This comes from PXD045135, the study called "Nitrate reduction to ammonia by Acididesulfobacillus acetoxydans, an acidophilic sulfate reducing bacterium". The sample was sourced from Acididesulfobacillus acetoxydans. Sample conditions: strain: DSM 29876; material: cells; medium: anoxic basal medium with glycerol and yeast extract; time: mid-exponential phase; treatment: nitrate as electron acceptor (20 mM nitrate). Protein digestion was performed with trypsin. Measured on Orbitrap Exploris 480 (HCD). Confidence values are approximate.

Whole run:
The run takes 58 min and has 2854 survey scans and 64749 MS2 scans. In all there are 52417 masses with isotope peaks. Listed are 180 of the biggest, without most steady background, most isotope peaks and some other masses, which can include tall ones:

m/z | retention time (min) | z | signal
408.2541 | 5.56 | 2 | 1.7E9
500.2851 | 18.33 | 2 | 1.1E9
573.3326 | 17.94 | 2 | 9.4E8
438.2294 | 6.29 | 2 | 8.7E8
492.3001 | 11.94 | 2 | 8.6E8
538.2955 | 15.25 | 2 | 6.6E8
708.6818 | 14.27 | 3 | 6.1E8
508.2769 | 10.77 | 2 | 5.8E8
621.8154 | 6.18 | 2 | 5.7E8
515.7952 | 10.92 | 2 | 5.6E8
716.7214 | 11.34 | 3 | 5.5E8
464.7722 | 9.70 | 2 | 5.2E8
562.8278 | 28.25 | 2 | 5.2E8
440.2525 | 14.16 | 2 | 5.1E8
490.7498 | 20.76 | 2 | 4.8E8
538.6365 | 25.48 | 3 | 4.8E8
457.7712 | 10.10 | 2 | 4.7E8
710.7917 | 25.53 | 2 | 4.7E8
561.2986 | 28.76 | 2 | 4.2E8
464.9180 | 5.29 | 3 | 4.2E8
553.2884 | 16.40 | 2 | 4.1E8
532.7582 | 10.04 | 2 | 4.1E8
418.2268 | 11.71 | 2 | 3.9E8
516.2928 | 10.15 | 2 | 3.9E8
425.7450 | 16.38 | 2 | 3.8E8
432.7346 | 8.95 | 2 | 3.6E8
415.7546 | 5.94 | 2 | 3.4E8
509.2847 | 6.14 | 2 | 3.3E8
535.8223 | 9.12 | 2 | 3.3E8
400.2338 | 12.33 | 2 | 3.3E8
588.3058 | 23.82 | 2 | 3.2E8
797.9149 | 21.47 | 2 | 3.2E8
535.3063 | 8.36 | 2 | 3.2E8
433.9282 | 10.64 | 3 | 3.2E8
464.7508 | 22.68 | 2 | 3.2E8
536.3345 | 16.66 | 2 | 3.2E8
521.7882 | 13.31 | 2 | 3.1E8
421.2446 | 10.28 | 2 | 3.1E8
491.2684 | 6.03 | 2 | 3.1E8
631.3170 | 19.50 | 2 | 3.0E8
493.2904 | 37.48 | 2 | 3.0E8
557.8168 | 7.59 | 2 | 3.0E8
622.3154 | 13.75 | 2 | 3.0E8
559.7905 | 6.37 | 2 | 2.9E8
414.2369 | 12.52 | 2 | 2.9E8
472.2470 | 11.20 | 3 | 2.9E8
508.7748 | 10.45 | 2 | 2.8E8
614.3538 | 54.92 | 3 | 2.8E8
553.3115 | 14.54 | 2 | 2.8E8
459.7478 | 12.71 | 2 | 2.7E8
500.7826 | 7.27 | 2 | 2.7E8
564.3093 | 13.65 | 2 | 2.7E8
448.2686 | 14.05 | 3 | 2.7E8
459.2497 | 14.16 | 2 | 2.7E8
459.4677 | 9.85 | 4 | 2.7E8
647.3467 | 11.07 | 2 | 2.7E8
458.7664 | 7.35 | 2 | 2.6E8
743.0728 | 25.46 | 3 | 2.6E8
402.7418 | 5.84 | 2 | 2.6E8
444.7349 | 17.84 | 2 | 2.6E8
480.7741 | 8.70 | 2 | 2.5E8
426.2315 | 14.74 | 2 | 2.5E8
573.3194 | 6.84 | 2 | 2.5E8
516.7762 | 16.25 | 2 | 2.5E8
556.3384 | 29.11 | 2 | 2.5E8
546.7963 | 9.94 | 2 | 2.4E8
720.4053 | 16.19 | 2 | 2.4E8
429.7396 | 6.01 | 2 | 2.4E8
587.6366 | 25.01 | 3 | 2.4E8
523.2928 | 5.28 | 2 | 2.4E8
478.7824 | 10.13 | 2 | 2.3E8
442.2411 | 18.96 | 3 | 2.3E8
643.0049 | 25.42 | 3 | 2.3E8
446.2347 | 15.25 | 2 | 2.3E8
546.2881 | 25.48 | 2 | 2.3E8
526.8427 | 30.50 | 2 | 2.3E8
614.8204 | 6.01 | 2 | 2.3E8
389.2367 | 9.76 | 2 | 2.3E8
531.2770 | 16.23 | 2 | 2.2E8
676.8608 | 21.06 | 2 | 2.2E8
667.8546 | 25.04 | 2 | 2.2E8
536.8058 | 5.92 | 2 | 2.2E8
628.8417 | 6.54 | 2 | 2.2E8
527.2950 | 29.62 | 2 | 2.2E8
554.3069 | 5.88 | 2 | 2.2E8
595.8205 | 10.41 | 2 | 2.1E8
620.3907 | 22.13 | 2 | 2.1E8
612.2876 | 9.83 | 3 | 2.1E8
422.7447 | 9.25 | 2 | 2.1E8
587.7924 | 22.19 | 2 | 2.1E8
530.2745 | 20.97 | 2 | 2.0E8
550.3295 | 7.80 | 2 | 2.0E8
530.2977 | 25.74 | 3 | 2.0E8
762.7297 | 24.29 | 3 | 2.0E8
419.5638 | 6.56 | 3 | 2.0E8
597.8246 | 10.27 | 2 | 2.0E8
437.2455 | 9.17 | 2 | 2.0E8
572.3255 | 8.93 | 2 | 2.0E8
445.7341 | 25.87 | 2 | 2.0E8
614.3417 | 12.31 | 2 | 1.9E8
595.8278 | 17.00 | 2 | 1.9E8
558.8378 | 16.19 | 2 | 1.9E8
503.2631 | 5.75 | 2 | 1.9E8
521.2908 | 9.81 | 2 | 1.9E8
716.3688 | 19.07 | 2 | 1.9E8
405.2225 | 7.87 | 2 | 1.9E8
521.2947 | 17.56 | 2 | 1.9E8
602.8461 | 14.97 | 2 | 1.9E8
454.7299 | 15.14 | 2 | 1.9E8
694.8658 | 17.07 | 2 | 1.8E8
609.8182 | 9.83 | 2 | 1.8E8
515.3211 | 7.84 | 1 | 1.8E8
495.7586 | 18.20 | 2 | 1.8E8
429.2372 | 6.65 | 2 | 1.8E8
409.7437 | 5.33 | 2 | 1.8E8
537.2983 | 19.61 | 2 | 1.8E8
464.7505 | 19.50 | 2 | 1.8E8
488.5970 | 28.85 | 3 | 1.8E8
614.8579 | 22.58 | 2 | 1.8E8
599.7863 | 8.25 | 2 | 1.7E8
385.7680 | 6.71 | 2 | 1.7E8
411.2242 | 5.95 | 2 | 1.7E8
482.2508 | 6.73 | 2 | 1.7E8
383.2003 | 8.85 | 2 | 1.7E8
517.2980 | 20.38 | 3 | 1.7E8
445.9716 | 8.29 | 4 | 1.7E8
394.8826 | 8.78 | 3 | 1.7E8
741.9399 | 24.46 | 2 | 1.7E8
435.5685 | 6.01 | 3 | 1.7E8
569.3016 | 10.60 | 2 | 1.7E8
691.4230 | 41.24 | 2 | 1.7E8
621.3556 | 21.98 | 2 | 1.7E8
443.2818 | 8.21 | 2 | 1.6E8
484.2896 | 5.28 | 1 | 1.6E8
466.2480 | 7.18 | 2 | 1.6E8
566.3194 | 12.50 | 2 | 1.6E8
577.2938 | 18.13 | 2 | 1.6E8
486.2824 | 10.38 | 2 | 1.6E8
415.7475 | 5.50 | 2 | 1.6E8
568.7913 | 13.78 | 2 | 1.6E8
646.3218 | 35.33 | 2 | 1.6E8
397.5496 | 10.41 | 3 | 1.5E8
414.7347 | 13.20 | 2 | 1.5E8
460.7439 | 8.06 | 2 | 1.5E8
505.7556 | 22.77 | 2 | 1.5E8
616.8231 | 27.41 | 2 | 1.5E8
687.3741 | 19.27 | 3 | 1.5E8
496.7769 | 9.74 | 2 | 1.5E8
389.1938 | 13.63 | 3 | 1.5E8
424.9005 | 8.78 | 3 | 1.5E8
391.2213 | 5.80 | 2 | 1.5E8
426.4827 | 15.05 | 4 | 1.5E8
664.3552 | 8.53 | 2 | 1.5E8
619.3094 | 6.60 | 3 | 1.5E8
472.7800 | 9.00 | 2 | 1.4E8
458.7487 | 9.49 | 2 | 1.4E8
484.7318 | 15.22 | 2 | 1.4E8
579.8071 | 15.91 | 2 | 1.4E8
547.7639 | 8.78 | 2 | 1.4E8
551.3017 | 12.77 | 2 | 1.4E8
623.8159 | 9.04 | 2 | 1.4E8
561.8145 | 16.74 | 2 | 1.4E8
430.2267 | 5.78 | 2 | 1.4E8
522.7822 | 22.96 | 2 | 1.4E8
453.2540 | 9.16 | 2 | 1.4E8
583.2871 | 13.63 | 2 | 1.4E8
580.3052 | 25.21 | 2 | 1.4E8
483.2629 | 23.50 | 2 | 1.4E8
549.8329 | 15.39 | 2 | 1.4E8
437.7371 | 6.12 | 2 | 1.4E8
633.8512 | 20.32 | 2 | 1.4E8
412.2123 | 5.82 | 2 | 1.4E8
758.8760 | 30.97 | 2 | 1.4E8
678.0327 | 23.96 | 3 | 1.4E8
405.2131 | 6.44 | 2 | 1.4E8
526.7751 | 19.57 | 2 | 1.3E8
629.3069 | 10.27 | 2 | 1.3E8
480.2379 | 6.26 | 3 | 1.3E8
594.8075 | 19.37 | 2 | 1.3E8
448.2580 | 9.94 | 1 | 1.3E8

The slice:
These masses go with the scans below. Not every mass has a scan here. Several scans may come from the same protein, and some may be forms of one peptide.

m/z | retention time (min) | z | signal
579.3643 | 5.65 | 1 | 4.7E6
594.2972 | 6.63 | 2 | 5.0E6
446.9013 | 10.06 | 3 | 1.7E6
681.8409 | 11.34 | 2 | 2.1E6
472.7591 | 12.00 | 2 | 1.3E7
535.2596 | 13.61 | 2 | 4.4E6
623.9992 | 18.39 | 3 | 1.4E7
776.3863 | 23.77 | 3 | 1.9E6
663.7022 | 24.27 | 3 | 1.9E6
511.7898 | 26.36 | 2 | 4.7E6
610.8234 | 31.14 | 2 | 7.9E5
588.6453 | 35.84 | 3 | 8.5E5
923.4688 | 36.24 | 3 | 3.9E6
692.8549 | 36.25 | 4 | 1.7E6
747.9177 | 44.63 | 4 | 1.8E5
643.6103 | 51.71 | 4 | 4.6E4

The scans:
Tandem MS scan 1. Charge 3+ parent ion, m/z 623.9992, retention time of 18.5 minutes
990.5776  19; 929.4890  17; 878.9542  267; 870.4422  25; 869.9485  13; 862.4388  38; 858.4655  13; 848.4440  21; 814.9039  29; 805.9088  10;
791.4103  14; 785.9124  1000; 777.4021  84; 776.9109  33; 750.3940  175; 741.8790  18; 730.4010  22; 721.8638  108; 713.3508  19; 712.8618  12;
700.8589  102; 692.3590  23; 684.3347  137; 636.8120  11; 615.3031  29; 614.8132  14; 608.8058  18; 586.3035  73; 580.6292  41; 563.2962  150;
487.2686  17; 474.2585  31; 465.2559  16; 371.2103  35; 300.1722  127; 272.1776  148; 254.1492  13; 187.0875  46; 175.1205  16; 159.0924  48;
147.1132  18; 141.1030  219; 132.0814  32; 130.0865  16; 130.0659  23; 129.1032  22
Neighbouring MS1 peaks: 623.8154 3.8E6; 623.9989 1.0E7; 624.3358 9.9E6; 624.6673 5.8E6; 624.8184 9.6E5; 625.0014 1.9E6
Rank 1: LWAVGREEAQSRPGWK
Confidence in the match: almost certain
Could also be: none close
Labelled peaks:
* 129.1032 = y(1)-18
* 130.0865 = y(1)-17
* 147.1132 = y(1)
* 159.0924 = imm(W)
* 272.1776 = a(2)
* 300.1722 = b(2)
* 371.2103 = b(3)
* 465.2559 = y(8)^2+
* 487.2686 = y(4)
* 586.3035 = y(15)^3+
* 692.3590 = b(12)^2+
* 700.8589 = y(12)^2+
* 730.4010 = y(6)
* 741.8790 = y(13)-17^2+
* 750.3940 = y(13)^2+
* 776.9109 = y(14)-18^2+
* 777.4021 = y(14)-17^2+
* 785.9124 = y(14)^2+
* 858.4655 = y(7)
* 862.4388 = b(15)^2+
* 869.9485 = y(15)-18^2+
* 870.4422 = y(15)-17^2+
* 878.9542 = y(15)^2+
* 929.4890 = y(8)

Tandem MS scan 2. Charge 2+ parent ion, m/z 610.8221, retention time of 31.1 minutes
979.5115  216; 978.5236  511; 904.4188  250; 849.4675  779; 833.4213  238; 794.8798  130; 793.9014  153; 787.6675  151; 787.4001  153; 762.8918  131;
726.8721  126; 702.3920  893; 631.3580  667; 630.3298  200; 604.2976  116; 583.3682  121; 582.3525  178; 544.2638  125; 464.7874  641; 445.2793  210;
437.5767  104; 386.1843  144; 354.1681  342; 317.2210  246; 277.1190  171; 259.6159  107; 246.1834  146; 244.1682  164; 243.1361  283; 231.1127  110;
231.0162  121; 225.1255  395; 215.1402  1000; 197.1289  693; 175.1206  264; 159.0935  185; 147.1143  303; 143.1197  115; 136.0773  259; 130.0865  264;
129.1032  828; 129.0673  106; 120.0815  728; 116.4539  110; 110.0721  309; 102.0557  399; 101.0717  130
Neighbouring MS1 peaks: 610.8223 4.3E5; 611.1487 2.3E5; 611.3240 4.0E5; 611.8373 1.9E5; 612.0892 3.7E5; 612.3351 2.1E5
Rank 1: ELEFAWQAVK
Confidence in the match: almost certain
Could also be: none close
Labelled peaks:
* 101.0717 = imm(Q)
* 102.0557 = a(1)
* 120.0815 = imm(F)
* 129.1032 = y(1)-18
* 130.0865 = y(1)-17
* 147.1143 = y(1)
* 159.0935 = imm(W)
* 215.1402 = a(2)
* 225.1255 = b(2)-18
* 243.1361 = b(2)
* 246.1834 = y(2)
* 277.1190 = int. EF
* 317.2210 = y(3)
* 354.1681 = b(3)-18
* 386.1843 = int. AWQ
* 445.2793 = y(4)
* 631.3580 = y(5)
* 702.3920 = y(6)
* 849.4675 = y(7)
* 904.4188 = b(7)
* 978.5236 = y(8)

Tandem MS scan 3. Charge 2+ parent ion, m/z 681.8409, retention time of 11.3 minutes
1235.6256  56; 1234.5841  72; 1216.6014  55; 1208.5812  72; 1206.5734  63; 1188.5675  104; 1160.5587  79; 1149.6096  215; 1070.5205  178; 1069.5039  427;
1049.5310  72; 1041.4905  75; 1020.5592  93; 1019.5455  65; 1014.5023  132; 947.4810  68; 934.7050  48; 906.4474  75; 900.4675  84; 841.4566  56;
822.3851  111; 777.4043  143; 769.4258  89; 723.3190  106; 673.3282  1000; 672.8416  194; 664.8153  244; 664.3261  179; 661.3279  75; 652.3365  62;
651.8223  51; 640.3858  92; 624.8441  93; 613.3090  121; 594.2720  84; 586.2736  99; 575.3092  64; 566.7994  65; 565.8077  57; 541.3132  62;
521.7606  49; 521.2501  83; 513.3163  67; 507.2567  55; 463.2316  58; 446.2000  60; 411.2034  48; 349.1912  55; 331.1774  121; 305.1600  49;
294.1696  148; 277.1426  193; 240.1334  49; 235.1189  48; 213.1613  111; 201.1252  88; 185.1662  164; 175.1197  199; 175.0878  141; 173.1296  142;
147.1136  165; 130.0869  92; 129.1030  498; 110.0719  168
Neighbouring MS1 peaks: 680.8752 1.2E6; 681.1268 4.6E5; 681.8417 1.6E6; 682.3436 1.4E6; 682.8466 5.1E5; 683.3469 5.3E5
Rank 1: HRYEVNNQFR
Confidence in the match: almost certain
Could also be: none close
Labelled peaks:
* 110.0719 = imm(H)
* 175.1197 = y(1)
* 277.1426 = b(2)-17
* 294.1696 = b(2)
* 305.1600 = y(2)-17
* 521.2501 = b(8)^2+
* 586.2736 = b(4)
* 613.3090 = y(9)^2+
* 672.8416 = prec-18^2+
* 673.3282 = prec-17^2+
* 777.4043 = y(6)
* 906.4474 = y(7)
* 1041.4905 = b(8)
* 1069.5039 = y(8)
* 1160.5587 = a(9)
* 1188.5675 = b(9)
* 1208.5812 = y(9)-17

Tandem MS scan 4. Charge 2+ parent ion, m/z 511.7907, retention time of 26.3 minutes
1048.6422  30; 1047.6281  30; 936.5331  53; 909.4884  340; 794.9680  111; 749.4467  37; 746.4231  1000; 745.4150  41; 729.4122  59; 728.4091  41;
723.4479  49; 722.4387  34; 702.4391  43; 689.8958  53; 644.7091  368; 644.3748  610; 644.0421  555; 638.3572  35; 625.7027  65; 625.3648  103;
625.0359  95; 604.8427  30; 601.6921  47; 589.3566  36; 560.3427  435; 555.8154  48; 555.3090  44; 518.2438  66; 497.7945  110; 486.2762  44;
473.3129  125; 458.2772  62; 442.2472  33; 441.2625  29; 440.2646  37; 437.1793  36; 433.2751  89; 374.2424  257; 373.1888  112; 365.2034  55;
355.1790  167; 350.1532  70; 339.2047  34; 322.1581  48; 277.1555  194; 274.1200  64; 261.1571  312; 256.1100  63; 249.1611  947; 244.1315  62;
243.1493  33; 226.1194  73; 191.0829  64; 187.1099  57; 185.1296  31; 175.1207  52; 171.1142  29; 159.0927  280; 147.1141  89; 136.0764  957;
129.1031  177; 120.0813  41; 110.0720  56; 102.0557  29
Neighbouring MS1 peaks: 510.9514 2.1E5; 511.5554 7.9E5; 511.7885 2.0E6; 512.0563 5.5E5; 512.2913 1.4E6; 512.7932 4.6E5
Rank 1: IYWSVINK
Confidence in the match: almost certain
Could also be: none close
Labelled peaks:
* 129.1031 = y(1)-18
* 136.0764 = imm(Y)
* 147.1141 = y(1)
* 159.0927 = imm(W)
* 187.1099 = int. SV
* 244.1315 = y(2)-17
* 249.1611 = a(2)
* 256.1100 = int. WS-18
* 261.1571 = y(2)
* 274.1200 = int. WS
* 277.1555 = b(2)
* 322.1581 = int. YW-28
* 350.1532 = int. YW
* 355.1790 = int. WSV-18
* 365.2034 = y(6)-17^2+
* 373.1888 = int. WSV
* 374.2424 = y(3)
* 473.3129 = y(4)
* 486.2762 = int. WSVI
* 560.3427 = y(5)
* 728.4091 = y(6)-18
* 746.4231 = y(6)
* 909.4884 = y(7)

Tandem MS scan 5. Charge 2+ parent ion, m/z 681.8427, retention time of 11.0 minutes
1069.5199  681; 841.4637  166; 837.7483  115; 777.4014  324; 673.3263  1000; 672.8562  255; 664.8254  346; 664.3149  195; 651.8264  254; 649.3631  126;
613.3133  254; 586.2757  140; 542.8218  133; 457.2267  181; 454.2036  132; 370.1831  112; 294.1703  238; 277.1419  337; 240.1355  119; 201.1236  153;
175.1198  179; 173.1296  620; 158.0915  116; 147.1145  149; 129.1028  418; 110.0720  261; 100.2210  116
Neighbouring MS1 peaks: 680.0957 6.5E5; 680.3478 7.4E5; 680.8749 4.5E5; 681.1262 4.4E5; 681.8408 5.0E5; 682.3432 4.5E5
Same precursor as scan 3 and at about the same time. The peaks in common include that scan's b(2), b(4), y(1), y(6), y(8) and y(9)^2+.
Rank 1: HRYEVNNQFR
Confidence in the match: almost certain
Could also be: none close
Labelled peaks:
* 110.0720 = imm(H)
* 158.0915 = y(1)-17
* 175.1198 = y(1)
* 277.1419 = b(2)-17
* 294.1703 = b(2)
* 457.2267 = b(3)
* 586.2757 = b(4)
* 613.3133 = y(9)^2+
* 673.3263 = prec-17^2+
* 777.4014 = y(6)
* 1069.5199 = y(8)

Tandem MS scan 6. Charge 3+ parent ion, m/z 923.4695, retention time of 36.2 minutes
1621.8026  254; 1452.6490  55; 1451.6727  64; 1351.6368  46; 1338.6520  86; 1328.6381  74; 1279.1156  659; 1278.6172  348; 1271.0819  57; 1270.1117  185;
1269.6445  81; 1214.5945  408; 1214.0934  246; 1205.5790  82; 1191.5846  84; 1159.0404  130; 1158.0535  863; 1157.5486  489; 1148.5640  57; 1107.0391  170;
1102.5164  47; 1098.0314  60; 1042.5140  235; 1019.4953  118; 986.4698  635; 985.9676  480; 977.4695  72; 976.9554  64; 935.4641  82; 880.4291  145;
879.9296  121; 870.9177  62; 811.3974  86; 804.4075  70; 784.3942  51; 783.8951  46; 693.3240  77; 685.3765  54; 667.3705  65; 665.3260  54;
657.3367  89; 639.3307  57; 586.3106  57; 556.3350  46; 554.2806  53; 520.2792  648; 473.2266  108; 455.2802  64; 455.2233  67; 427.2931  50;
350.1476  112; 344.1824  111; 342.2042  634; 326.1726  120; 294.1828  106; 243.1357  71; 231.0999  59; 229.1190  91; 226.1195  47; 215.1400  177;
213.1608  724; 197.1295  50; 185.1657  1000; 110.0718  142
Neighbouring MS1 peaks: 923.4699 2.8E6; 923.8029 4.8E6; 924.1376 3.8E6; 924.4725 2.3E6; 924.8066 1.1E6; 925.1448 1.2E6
Rank 1: LVEITELPDHPWFTASQFHPEFK
Confidence in the match: almost certain
Could also be: none close
Labelled peaks:
* 110.0718 = imm(H)
* 185.1657 = a(2)
* 197.1295 = int. IT-18
* 213.1608 = b(2)
* 215.1400 = int. IT
* 229.1190 = int. VE
* 231.0999 = int. TE
* 243.1357 = int. EI
* 294.1828 = y(2)
* 326.1726 = int. LPD
* 342.2042 = b(3)
* 344.1824 = int. EIT
* 350.1476 = int. PDH
* 427.2931 = a(4)
* 455.2802 = b(4)
* 473.2266 = int. EITE
* 520.2792 = y(4)
* 556.3350 = b(5)
* 639.3307 = y(5)-18
* 657.3367 = y(5)
* 667.3705 = b(6)-18
* 685.3765 = b(6)
* 804.4075 = y(6)
* 811.3974 = y(13)^2+
* 870.9177 = y(14)-18^2+
* 879.9296 = y(14)^2+
* 880.4291 = y(14)^2+ iso1
* 976.9554 = y(16)-18^2+
* 985.9676 = y(16)^2+
* 986.4698 = y(16)^2+ iso1
* 1019.4953 = y(8)
* 1042.5140 = y(17)^2+
* 1098.0314 = y(18)-18^2+
* 1107.0391 = y(18)^2+
* 1148.5640 = y(19)-18^2+
* 1157.5486 = y(19)^2+
* 1158.0535 = y(19)^2+ iso1
* 1191.5846 = y(10)
* 1205.5790 = y(20)-17^2+
* 1214.0934 = y(20)^2+
* 1214.5945 = y(20)^2+ iso1
* 1270.1117 = y(21)-17^2+
* 1278.6172 = y(21)^2+
* 1279.1156 = y(21)^2+ iso1
* 1338.6520 = y(11)
* 1621.8026 = y(13)

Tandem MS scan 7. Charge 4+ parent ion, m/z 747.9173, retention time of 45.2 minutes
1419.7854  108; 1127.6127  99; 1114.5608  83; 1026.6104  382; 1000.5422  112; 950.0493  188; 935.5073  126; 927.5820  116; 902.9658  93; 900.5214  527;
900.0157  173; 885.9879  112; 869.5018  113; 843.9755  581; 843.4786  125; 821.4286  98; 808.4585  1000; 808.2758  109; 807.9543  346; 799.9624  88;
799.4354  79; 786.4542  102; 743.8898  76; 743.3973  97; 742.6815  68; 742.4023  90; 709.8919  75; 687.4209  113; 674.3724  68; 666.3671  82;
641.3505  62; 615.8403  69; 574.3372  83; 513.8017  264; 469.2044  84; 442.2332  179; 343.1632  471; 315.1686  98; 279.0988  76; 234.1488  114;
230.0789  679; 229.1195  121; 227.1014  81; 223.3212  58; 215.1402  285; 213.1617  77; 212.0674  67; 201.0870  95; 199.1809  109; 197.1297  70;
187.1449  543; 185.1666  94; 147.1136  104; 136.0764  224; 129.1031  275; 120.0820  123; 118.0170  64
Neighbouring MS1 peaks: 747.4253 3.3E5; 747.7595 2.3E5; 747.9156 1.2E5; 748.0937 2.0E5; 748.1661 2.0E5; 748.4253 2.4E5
Rank 1: TLVEAEVPVKYISEVTGFPEILDGRVK
Confidence in the match: highly likely
Could also be: none close
Labelled peaks:
* 120.0820 = imm(F)
* 129.1031 = y(1)-18
* 136.0764 = imm(Y)
* 147.1136 = y(1)
* 187.1449 = a(2)
* 197.1297 = b(2)-18
* 215.1402 = b(2)
* 513.8017 = y(9)^2+
* 574.3372 = y(5)
* 615.8403 = y(11)^2+
* 666.3671 = y(12)^2+
* 687.4209 = y(6)
* 742.4023 = b(7)
* 743.3973 = prec-18^4+
* 821.4286 = b(8)-18
* 1026.6104 = y(9)

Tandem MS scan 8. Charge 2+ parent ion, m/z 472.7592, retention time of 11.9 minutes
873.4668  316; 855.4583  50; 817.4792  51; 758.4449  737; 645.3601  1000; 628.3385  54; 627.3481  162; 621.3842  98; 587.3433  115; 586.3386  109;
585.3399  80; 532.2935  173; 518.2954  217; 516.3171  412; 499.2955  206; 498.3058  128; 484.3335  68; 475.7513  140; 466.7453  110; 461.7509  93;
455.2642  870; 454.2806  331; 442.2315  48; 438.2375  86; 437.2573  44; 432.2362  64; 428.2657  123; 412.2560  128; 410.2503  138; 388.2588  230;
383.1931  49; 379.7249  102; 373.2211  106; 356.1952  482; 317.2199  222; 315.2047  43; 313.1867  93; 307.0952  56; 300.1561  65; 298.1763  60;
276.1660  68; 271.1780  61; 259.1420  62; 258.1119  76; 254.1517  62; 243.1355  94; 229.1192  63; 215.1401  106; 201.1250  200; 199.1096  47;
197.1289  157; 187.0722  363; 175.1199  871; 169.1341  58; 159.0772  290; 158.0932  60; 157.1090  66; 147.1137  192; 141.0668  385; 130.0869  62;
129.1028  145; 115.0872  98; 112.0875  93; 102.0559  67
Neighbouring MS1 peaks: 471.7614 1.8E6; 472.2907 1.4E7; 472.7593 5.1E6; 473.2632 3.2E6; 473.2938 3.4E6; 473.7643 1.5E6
Rank 1: ADLEQAGLK
Confidence in the match: almost certain
Could also be: none close
Labelled peaks:
* 102.0559 = imm(E)
* 129.1028 = y(1)-18
* 130.0869 = y(1)-17
* 147.1137 = y(1)
* 159.0772 = a(2)
* 187.0722 = b(2)
* 300.1561 = b(3)
* 317.2199 = y(3)
* 379.7249 = y(7)^2+
* 388.2588 = y(4)
* 442.2315 = int. LEQA
* 499.2955 = y(5)-17
* 516.3171 = y(5)
* 627.3481 = y(6)-18
* 628.3385 = y(6)-17
* 645.3601 = y(6)
* 758.4449 = y(7)
* 855.4583 = y(8)-18
* 873.4668 = y(8)

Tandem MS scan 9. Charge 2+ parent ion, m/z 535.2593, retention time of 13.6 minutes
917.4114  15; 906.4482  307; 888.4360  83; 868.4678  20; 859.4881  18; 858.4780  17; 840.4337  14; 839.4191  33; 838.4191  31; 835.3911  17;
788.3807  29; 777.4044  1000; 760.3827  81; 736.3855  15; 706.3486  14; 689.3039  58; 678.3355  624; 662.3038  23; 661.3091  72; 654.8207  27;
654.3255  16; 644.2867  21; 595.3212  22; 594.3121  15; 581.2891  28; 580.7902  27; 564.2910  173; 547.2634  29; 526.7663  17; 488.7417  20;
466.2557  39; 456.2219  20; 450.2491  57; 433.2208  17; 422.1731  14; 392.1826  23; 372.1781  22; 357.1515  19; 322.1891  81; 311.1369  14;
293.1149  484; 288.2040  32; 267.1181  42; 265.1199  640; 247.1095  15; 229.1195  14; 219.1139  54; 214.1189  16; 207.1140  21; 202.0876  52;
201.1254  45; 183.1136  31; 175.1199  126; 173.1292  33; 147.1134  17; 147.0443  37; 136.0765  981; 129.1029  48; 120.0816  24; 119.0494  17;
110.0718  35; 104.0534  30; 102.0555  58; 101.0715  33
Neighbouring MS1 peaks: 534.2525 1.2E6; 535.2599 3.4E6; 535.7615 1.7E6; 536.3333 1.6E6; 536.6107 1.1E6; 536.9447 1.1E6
Against scan 3, the neutral mass is about 293.16 Da lighter. Recurring here: that scan's y(1), y(6) and y(7). Moved by the same mass: that scan's b(4) to 293.1149 (b(2) here).
Rank 1: YEVNNQFR
Confidence in the match: almost certain
Could also be: none close
Labelled peaks:
* 101.0715 = imm(Q)
* 102.0555 = imm(E)
* 120.0816 = imm(F)
* 136.0765 = imm(Y)
* 175.1199 = y(1)
* 201.1254 = int. EV-28
* 214.1189 = int. VN
* 229.1195 = int. EV
* 265.1199 = a(2)
* 293.1149 = b(2)
* 322.1891 = y(2)
* 357.1515 = int. NNQ
* 392.1826 = b(3)
* 433.2208 = y(3)-17
* 450.2491 = y(3)
* 456.2219 = int. VNNQ
* 547.2634 = y(4)-17
* 564.2910 = y(4)
* 661.3091 = y(5)-17
* 678.3355 = y(5)
* 760.3827 = y(6)-17
* 777.4044 = y(6)
* 888.4360 = y(7)-18
* 906.4482 = y(7)

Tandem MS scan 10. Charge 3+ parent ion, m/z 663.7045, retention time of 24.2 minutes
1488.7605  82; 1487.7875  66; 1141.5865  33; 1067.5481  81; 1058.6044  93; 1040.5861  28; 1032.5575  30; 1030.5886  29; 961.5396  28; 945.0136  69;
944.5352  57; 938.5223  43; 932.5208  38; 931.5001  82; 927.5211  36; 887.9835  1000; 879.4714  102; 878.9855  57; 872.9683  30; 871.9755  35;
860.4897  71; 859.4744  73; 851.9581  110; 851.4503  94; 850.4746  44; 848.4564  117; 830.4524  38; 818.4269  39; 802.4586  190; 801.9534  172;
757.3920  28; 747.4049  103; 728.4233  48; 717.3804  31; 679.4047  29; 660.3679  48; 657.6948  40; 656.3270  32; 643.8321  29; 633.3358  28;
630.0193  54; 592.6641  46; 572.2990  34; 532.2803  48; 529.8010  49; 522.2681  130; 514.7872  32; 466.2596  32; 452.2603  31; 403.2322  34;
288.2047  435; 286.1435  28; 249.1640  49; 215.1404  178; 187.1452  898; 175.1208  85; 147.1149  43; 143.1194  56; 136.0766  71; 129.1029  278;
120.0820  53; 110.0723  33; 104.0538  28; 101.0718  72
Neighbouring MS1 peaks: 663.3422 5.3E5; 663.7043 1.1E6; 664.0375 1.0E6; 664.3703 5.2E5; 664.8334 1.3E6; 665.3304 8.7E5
Rank 1: TLGDFQRLPLTSKEDLR
Confidence in the match: almost certain
Could also be: none close
Labelled peaks:
* 101.0718 = imm(Q)
* 120.0820 = imm(F)
* 175.1208 = y(1)
* 187.1452 = a(2)
* 215.1404 = b(2)
* 286.1435 = int. LGD
* 288.2047 = y(2)
* 403.2322 = y(3)
* 466.2596 = b(8)^2+
* 514.7872 = b(9)^2+
* 529.8010 = y(9)^2+
* 532.2803 = y(4)
* 630.0193 = y(16)^3+
* 657.6948 = prec-18^3+
* 660.3679 = y(5)
* 728.4233 = y(12)^2+
* 747.4049 = y(6)
* 801.9534 = y(13)^2+
* 802.4586 = y(13)^2+ iso1
* 818.4269 = b(7)
* 830.4524 = y(7)-18
* 848.4564 = y(7)
* 850.4746 = y(14)-18^2+
* 851.4503 = b(15)^2+
* 851.9581 = b(15)^2+ iso1
* 859.4744 = y(14)^2+
* 878.9855 = y(15)-18^2+
* 879.4714 = y(15)-17^2+
* 887.9835 = y(15)^2+
* 931.5001 = b(8)
* 944.5352 = y(16)^2+
* 961.5396 = y(8)
* 1040.5861 = y(9)-18
* 1058.6044 = y(9)

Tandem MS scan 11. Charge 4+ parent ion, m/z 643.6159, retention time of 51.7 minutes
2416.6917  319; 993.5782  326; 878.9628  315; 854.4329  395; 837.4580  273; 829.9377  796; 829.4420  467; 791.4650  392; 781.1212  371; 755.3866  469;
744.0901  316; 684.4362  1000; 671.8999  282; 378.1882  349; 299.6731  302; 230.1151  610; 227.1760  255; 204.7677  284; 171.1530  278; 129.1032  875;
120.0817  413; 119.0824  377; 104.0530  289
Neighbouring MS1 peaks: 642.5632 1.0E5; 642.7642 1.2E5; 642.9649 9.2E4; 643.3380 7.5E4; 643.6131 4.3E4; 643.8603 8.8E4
Rank 1: unknown

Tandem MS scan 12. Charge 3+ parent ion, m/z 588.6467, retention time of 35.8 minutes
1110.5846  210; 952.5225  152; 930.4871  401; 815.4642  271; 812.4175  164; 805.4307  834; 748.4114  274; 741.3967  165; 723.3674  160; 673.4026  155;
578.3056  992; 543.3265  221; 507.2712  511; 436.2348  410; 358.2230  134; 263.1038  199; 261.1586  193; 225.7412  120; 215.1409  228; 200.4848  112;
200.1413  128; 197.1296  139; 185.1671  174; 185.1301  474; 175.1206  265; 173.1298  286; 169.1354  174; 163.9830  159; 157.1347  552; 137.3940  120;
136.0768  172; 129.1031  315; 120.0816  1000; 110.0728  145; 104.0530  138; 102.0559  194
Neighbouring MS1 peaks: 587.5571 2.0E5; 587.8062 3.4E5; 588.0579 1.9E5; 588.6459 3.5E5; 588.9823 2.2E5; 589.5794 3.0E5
Rank 1: ALASDPVSAFGGIAAFNR
Confidence in the match: almost certain
Could also be: none close
Labelled peaks:
* 120.0816 = imm(F)
* 157.1347 = a(2)
* 169.1354 = int. PV-28
* 175.1206 = y(1)
* 185.1301 = b(2)
* 197.1296 = int. PV
* 436.2348 = y(3)
* 507.2712 = y(4)
* 578.3056 = y(5)
* 723.3674 = b(8)-18
* 741.3967 = b(8)
* 748.4114 = y(7)
* 805.4307 = y(8)
* 812.4175 = b(9)
* 952.5225 = y(9)
* 1110.5846 = y(11)

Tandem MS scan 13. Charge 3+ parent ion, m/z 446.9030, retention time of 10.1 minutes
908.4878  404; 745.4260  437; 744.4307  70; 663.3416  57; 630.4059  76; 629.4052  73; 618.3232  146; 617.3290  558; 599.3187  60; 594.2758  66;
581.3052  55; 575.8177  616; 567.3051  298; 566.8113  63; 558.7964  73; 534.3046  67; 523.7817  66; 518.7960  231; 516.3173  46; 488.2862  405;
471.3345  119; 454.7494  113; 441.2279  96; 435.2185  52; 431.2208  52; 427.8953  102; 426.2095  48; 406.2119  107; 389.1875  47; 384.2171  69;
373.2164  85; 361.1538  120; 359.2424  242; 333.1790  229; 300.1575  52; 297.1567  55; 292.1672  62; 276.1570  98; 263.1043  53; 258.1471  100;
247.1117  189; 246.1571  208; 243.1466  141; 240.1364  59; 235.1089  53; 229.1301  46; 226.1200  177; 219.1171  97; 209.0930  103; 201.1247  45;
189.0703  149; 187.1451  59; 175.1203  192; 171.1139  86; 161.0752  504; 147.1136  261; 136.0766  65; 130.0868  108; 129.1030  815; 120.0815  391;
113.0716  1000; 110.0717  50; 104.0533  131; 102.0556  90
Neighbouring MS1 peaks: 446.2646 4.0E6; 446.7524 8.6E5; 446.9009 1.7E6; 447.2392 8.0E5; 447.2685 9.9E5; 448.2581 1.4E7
Rank 1: unknown

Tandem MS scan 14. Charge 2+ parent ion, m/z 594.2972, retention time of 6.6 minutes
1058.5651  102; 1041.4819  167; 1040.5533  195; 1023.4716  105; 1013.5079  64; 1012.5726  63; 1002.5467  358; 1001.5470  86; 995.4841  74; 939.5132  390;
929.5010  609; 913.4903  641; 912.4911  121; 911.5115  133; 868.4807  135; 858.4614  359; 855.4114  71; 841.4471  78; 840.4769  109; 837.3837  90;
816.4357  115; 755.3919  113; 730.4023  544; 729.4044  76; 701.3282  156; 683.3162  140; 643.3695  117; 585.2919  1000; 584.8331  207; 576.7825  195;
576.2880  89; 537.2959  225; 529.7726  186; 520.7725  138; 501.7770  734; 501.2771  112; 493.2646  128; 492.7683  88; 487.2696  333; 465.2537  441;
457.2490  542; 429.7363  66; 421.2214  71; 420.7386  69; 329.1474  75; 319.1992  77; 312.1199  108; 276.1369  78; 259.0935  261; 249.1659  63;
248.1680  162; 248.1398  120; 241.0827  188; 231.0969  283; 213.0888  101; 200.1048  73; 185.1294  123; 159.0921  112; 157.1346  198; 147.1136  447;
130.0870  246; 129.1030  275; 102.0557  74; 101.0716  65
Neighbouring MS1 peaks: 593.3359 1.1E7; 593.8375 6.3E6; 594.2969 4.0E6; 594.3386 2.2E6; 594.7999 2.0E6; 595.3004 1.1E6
Against scan 1, the neutral mass is about 682.40 Da lighter. Shared peaks include scan 1's y(1), y(4), y(6), y(7), y(8) and y(8)^2+.
Rank 1: EEAQSRPGWK
Confidence in the match: almost certain
Could also be: none close
Labelled peaks:
* 101.0716 = imm(Q)
* 102.0557 = a(1)
* 129.1030 = y(1)-18
* 130.0870 = y(1)-17
* 147.1136 = y(1)
* 159.0921 = imm(W)
* 200.1048 = int. AQ
* 231.0969 = a(2)
* 241.0827 = b(2)-18
* 259.0935 = b(2)
* 312.1199 = b(3)-18
* 329.1474 = int. EAQ
* 421.2214 = y(7)-17^2+
* 429.7363 = y(7)^2+
* 465.2537 = y(8)^2+
* 487.2696 = y(4)
* 520.7725 = y(9)-18^2+
* 529.7726 = y(9)^2+
* 585.2919 = prec-18^2+
* 643.3695 = y(5)
* 683.3162 = b(6)-18
* 701.3282 = b(6)
* 730.4023 = y(6)
* 837.3837 = b(8)-18
* 858.4614 = y(7)
* 929.5010 = y(8)
* 1023.4716 = b(9)-18
* 1041.4819 = b(9)

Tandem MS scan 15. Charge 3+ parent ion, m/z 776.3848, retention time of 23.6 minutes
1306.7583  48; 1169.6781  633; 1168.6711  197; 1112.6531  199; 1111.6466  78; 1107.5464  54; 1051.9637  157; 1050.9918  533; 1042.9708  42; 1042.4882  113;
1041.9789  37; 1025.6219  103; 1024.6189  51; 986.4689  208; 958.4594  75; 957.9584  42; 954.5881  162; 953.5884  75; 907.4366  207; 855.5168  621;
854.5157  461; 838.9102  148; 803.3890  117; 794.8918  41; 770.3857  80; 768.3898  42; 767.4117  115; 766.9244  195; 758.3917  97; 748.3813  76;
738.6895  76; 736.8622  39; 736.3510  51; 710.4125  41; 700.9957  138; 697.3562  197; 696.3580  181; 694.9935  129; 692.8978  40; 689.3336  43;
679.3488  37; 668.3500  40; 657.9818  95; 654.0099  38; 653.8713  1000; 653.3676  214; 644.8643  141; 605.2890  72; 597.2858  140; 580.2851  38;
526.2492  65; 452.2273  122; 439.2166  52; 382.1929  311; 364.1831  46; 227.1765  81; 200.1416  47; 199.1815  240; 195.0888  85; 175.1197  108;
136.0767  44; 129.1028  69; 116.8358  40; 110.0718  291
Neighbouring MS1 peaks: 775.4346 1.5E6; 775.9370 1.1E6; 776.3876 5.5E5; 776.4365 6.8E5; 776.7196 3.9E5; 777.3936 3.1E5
Rank 1: LIEGTHAYEAYRDEVIYER
Confidence in the match: highly likely
Could also be: none close
Labelled peaks:
* 110.0718 = imm(H)
* 136.0767 = imm(Y)
* 175.1197 = y(1)
* 199.1815 = a(2)
* 227.1765 = b(2)
* 657.9818 = y(16)^3+
* 700.9957 = y(17)^3+
* 738.6895 = y(18)^3+
* 770.3857 = prec-18^3+
* 803.3890 = y(12)^2+
* 838.9102 = y(13)^2+
* 907.4366 = y(14)^2+
* 957.9584 = y(15)^2+
* 958.4594 = y(15)^2+ iso1
* 986.4689 = y(16)^2+
* 1041.9789 = y(17)-18^2+
* 1042.4882 = y(17)-17^2+
* 1050.9918 = y(17)^2+
* 1107.5464 = y(18)^2+
Looks chimeric with: MLHGSAVPVEAVLAR, charge 2, m/z 775.44; its peaks: b(3) 382.1929, b(4) 439.2166, b(5) 526.2492, b(6) 597.2858, b(7) 696.3580, y(8) 854.5157, y(9) 953.5884, y(10) 1024.6189, y(12) 1168.6711

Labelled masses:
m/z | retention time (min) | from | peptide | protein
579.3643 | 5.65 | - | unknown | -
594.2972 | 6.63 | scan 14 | EEAQSRPGWK | purH
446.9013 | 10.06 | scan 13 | unknown | -
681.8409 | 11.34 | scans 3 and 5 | HRYEVNNQFR | pyrG
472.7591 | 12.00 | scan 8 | ADLEQAGLK | pyrG
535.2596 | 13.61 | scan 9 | YEVNNQFR | pyrG
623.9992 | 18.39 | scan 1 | LWAVGREEAQSRPGWK | purH
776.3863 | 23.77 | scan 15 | LIEGTHAYEAYRDEVIYER | pyrG
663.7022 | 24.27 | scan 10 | TLGDFQRLPLTSKEDLR | Phenylacetate-coenzyme A ligase (A0A8S0XCR7)
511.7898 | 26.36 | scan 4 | IYWSVINK | pyrG
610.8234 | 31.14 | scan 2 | ELEFAWQAVK | purH
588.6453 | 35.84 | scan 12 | ALASDPVSAFGGIAAFNR | purH
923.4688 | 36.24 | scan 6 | LVEITELPDHPWFTASQFHPEFK | pyrG
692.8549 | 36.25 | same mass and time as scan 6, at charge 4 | LVEITELPDHPWFTASQFHPEFK | pyrG
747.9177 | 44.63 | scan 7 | TLVEAEVPVKYISEVTGFPEILDGRVK | purH
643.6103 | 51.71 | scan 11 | unknown | -

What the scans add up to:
- Scans 1, 2, 7, 12 and 14: 5 peptides of Bifunctional purine biosynthesis protein PurH (purH, A0A8S0VWK8). These scans cover residues 38-64, 292-309, 348-363 and 401-410 of its 510 residues.
- Scans 3, 4, 5, 6, 8, 9 and 15: 6 peptides of CTP synthase (pyrG, A0A8S0XAF1). These scans cover residues 95-102, 441-459, 462-480 and 490-512 of its 535 residues.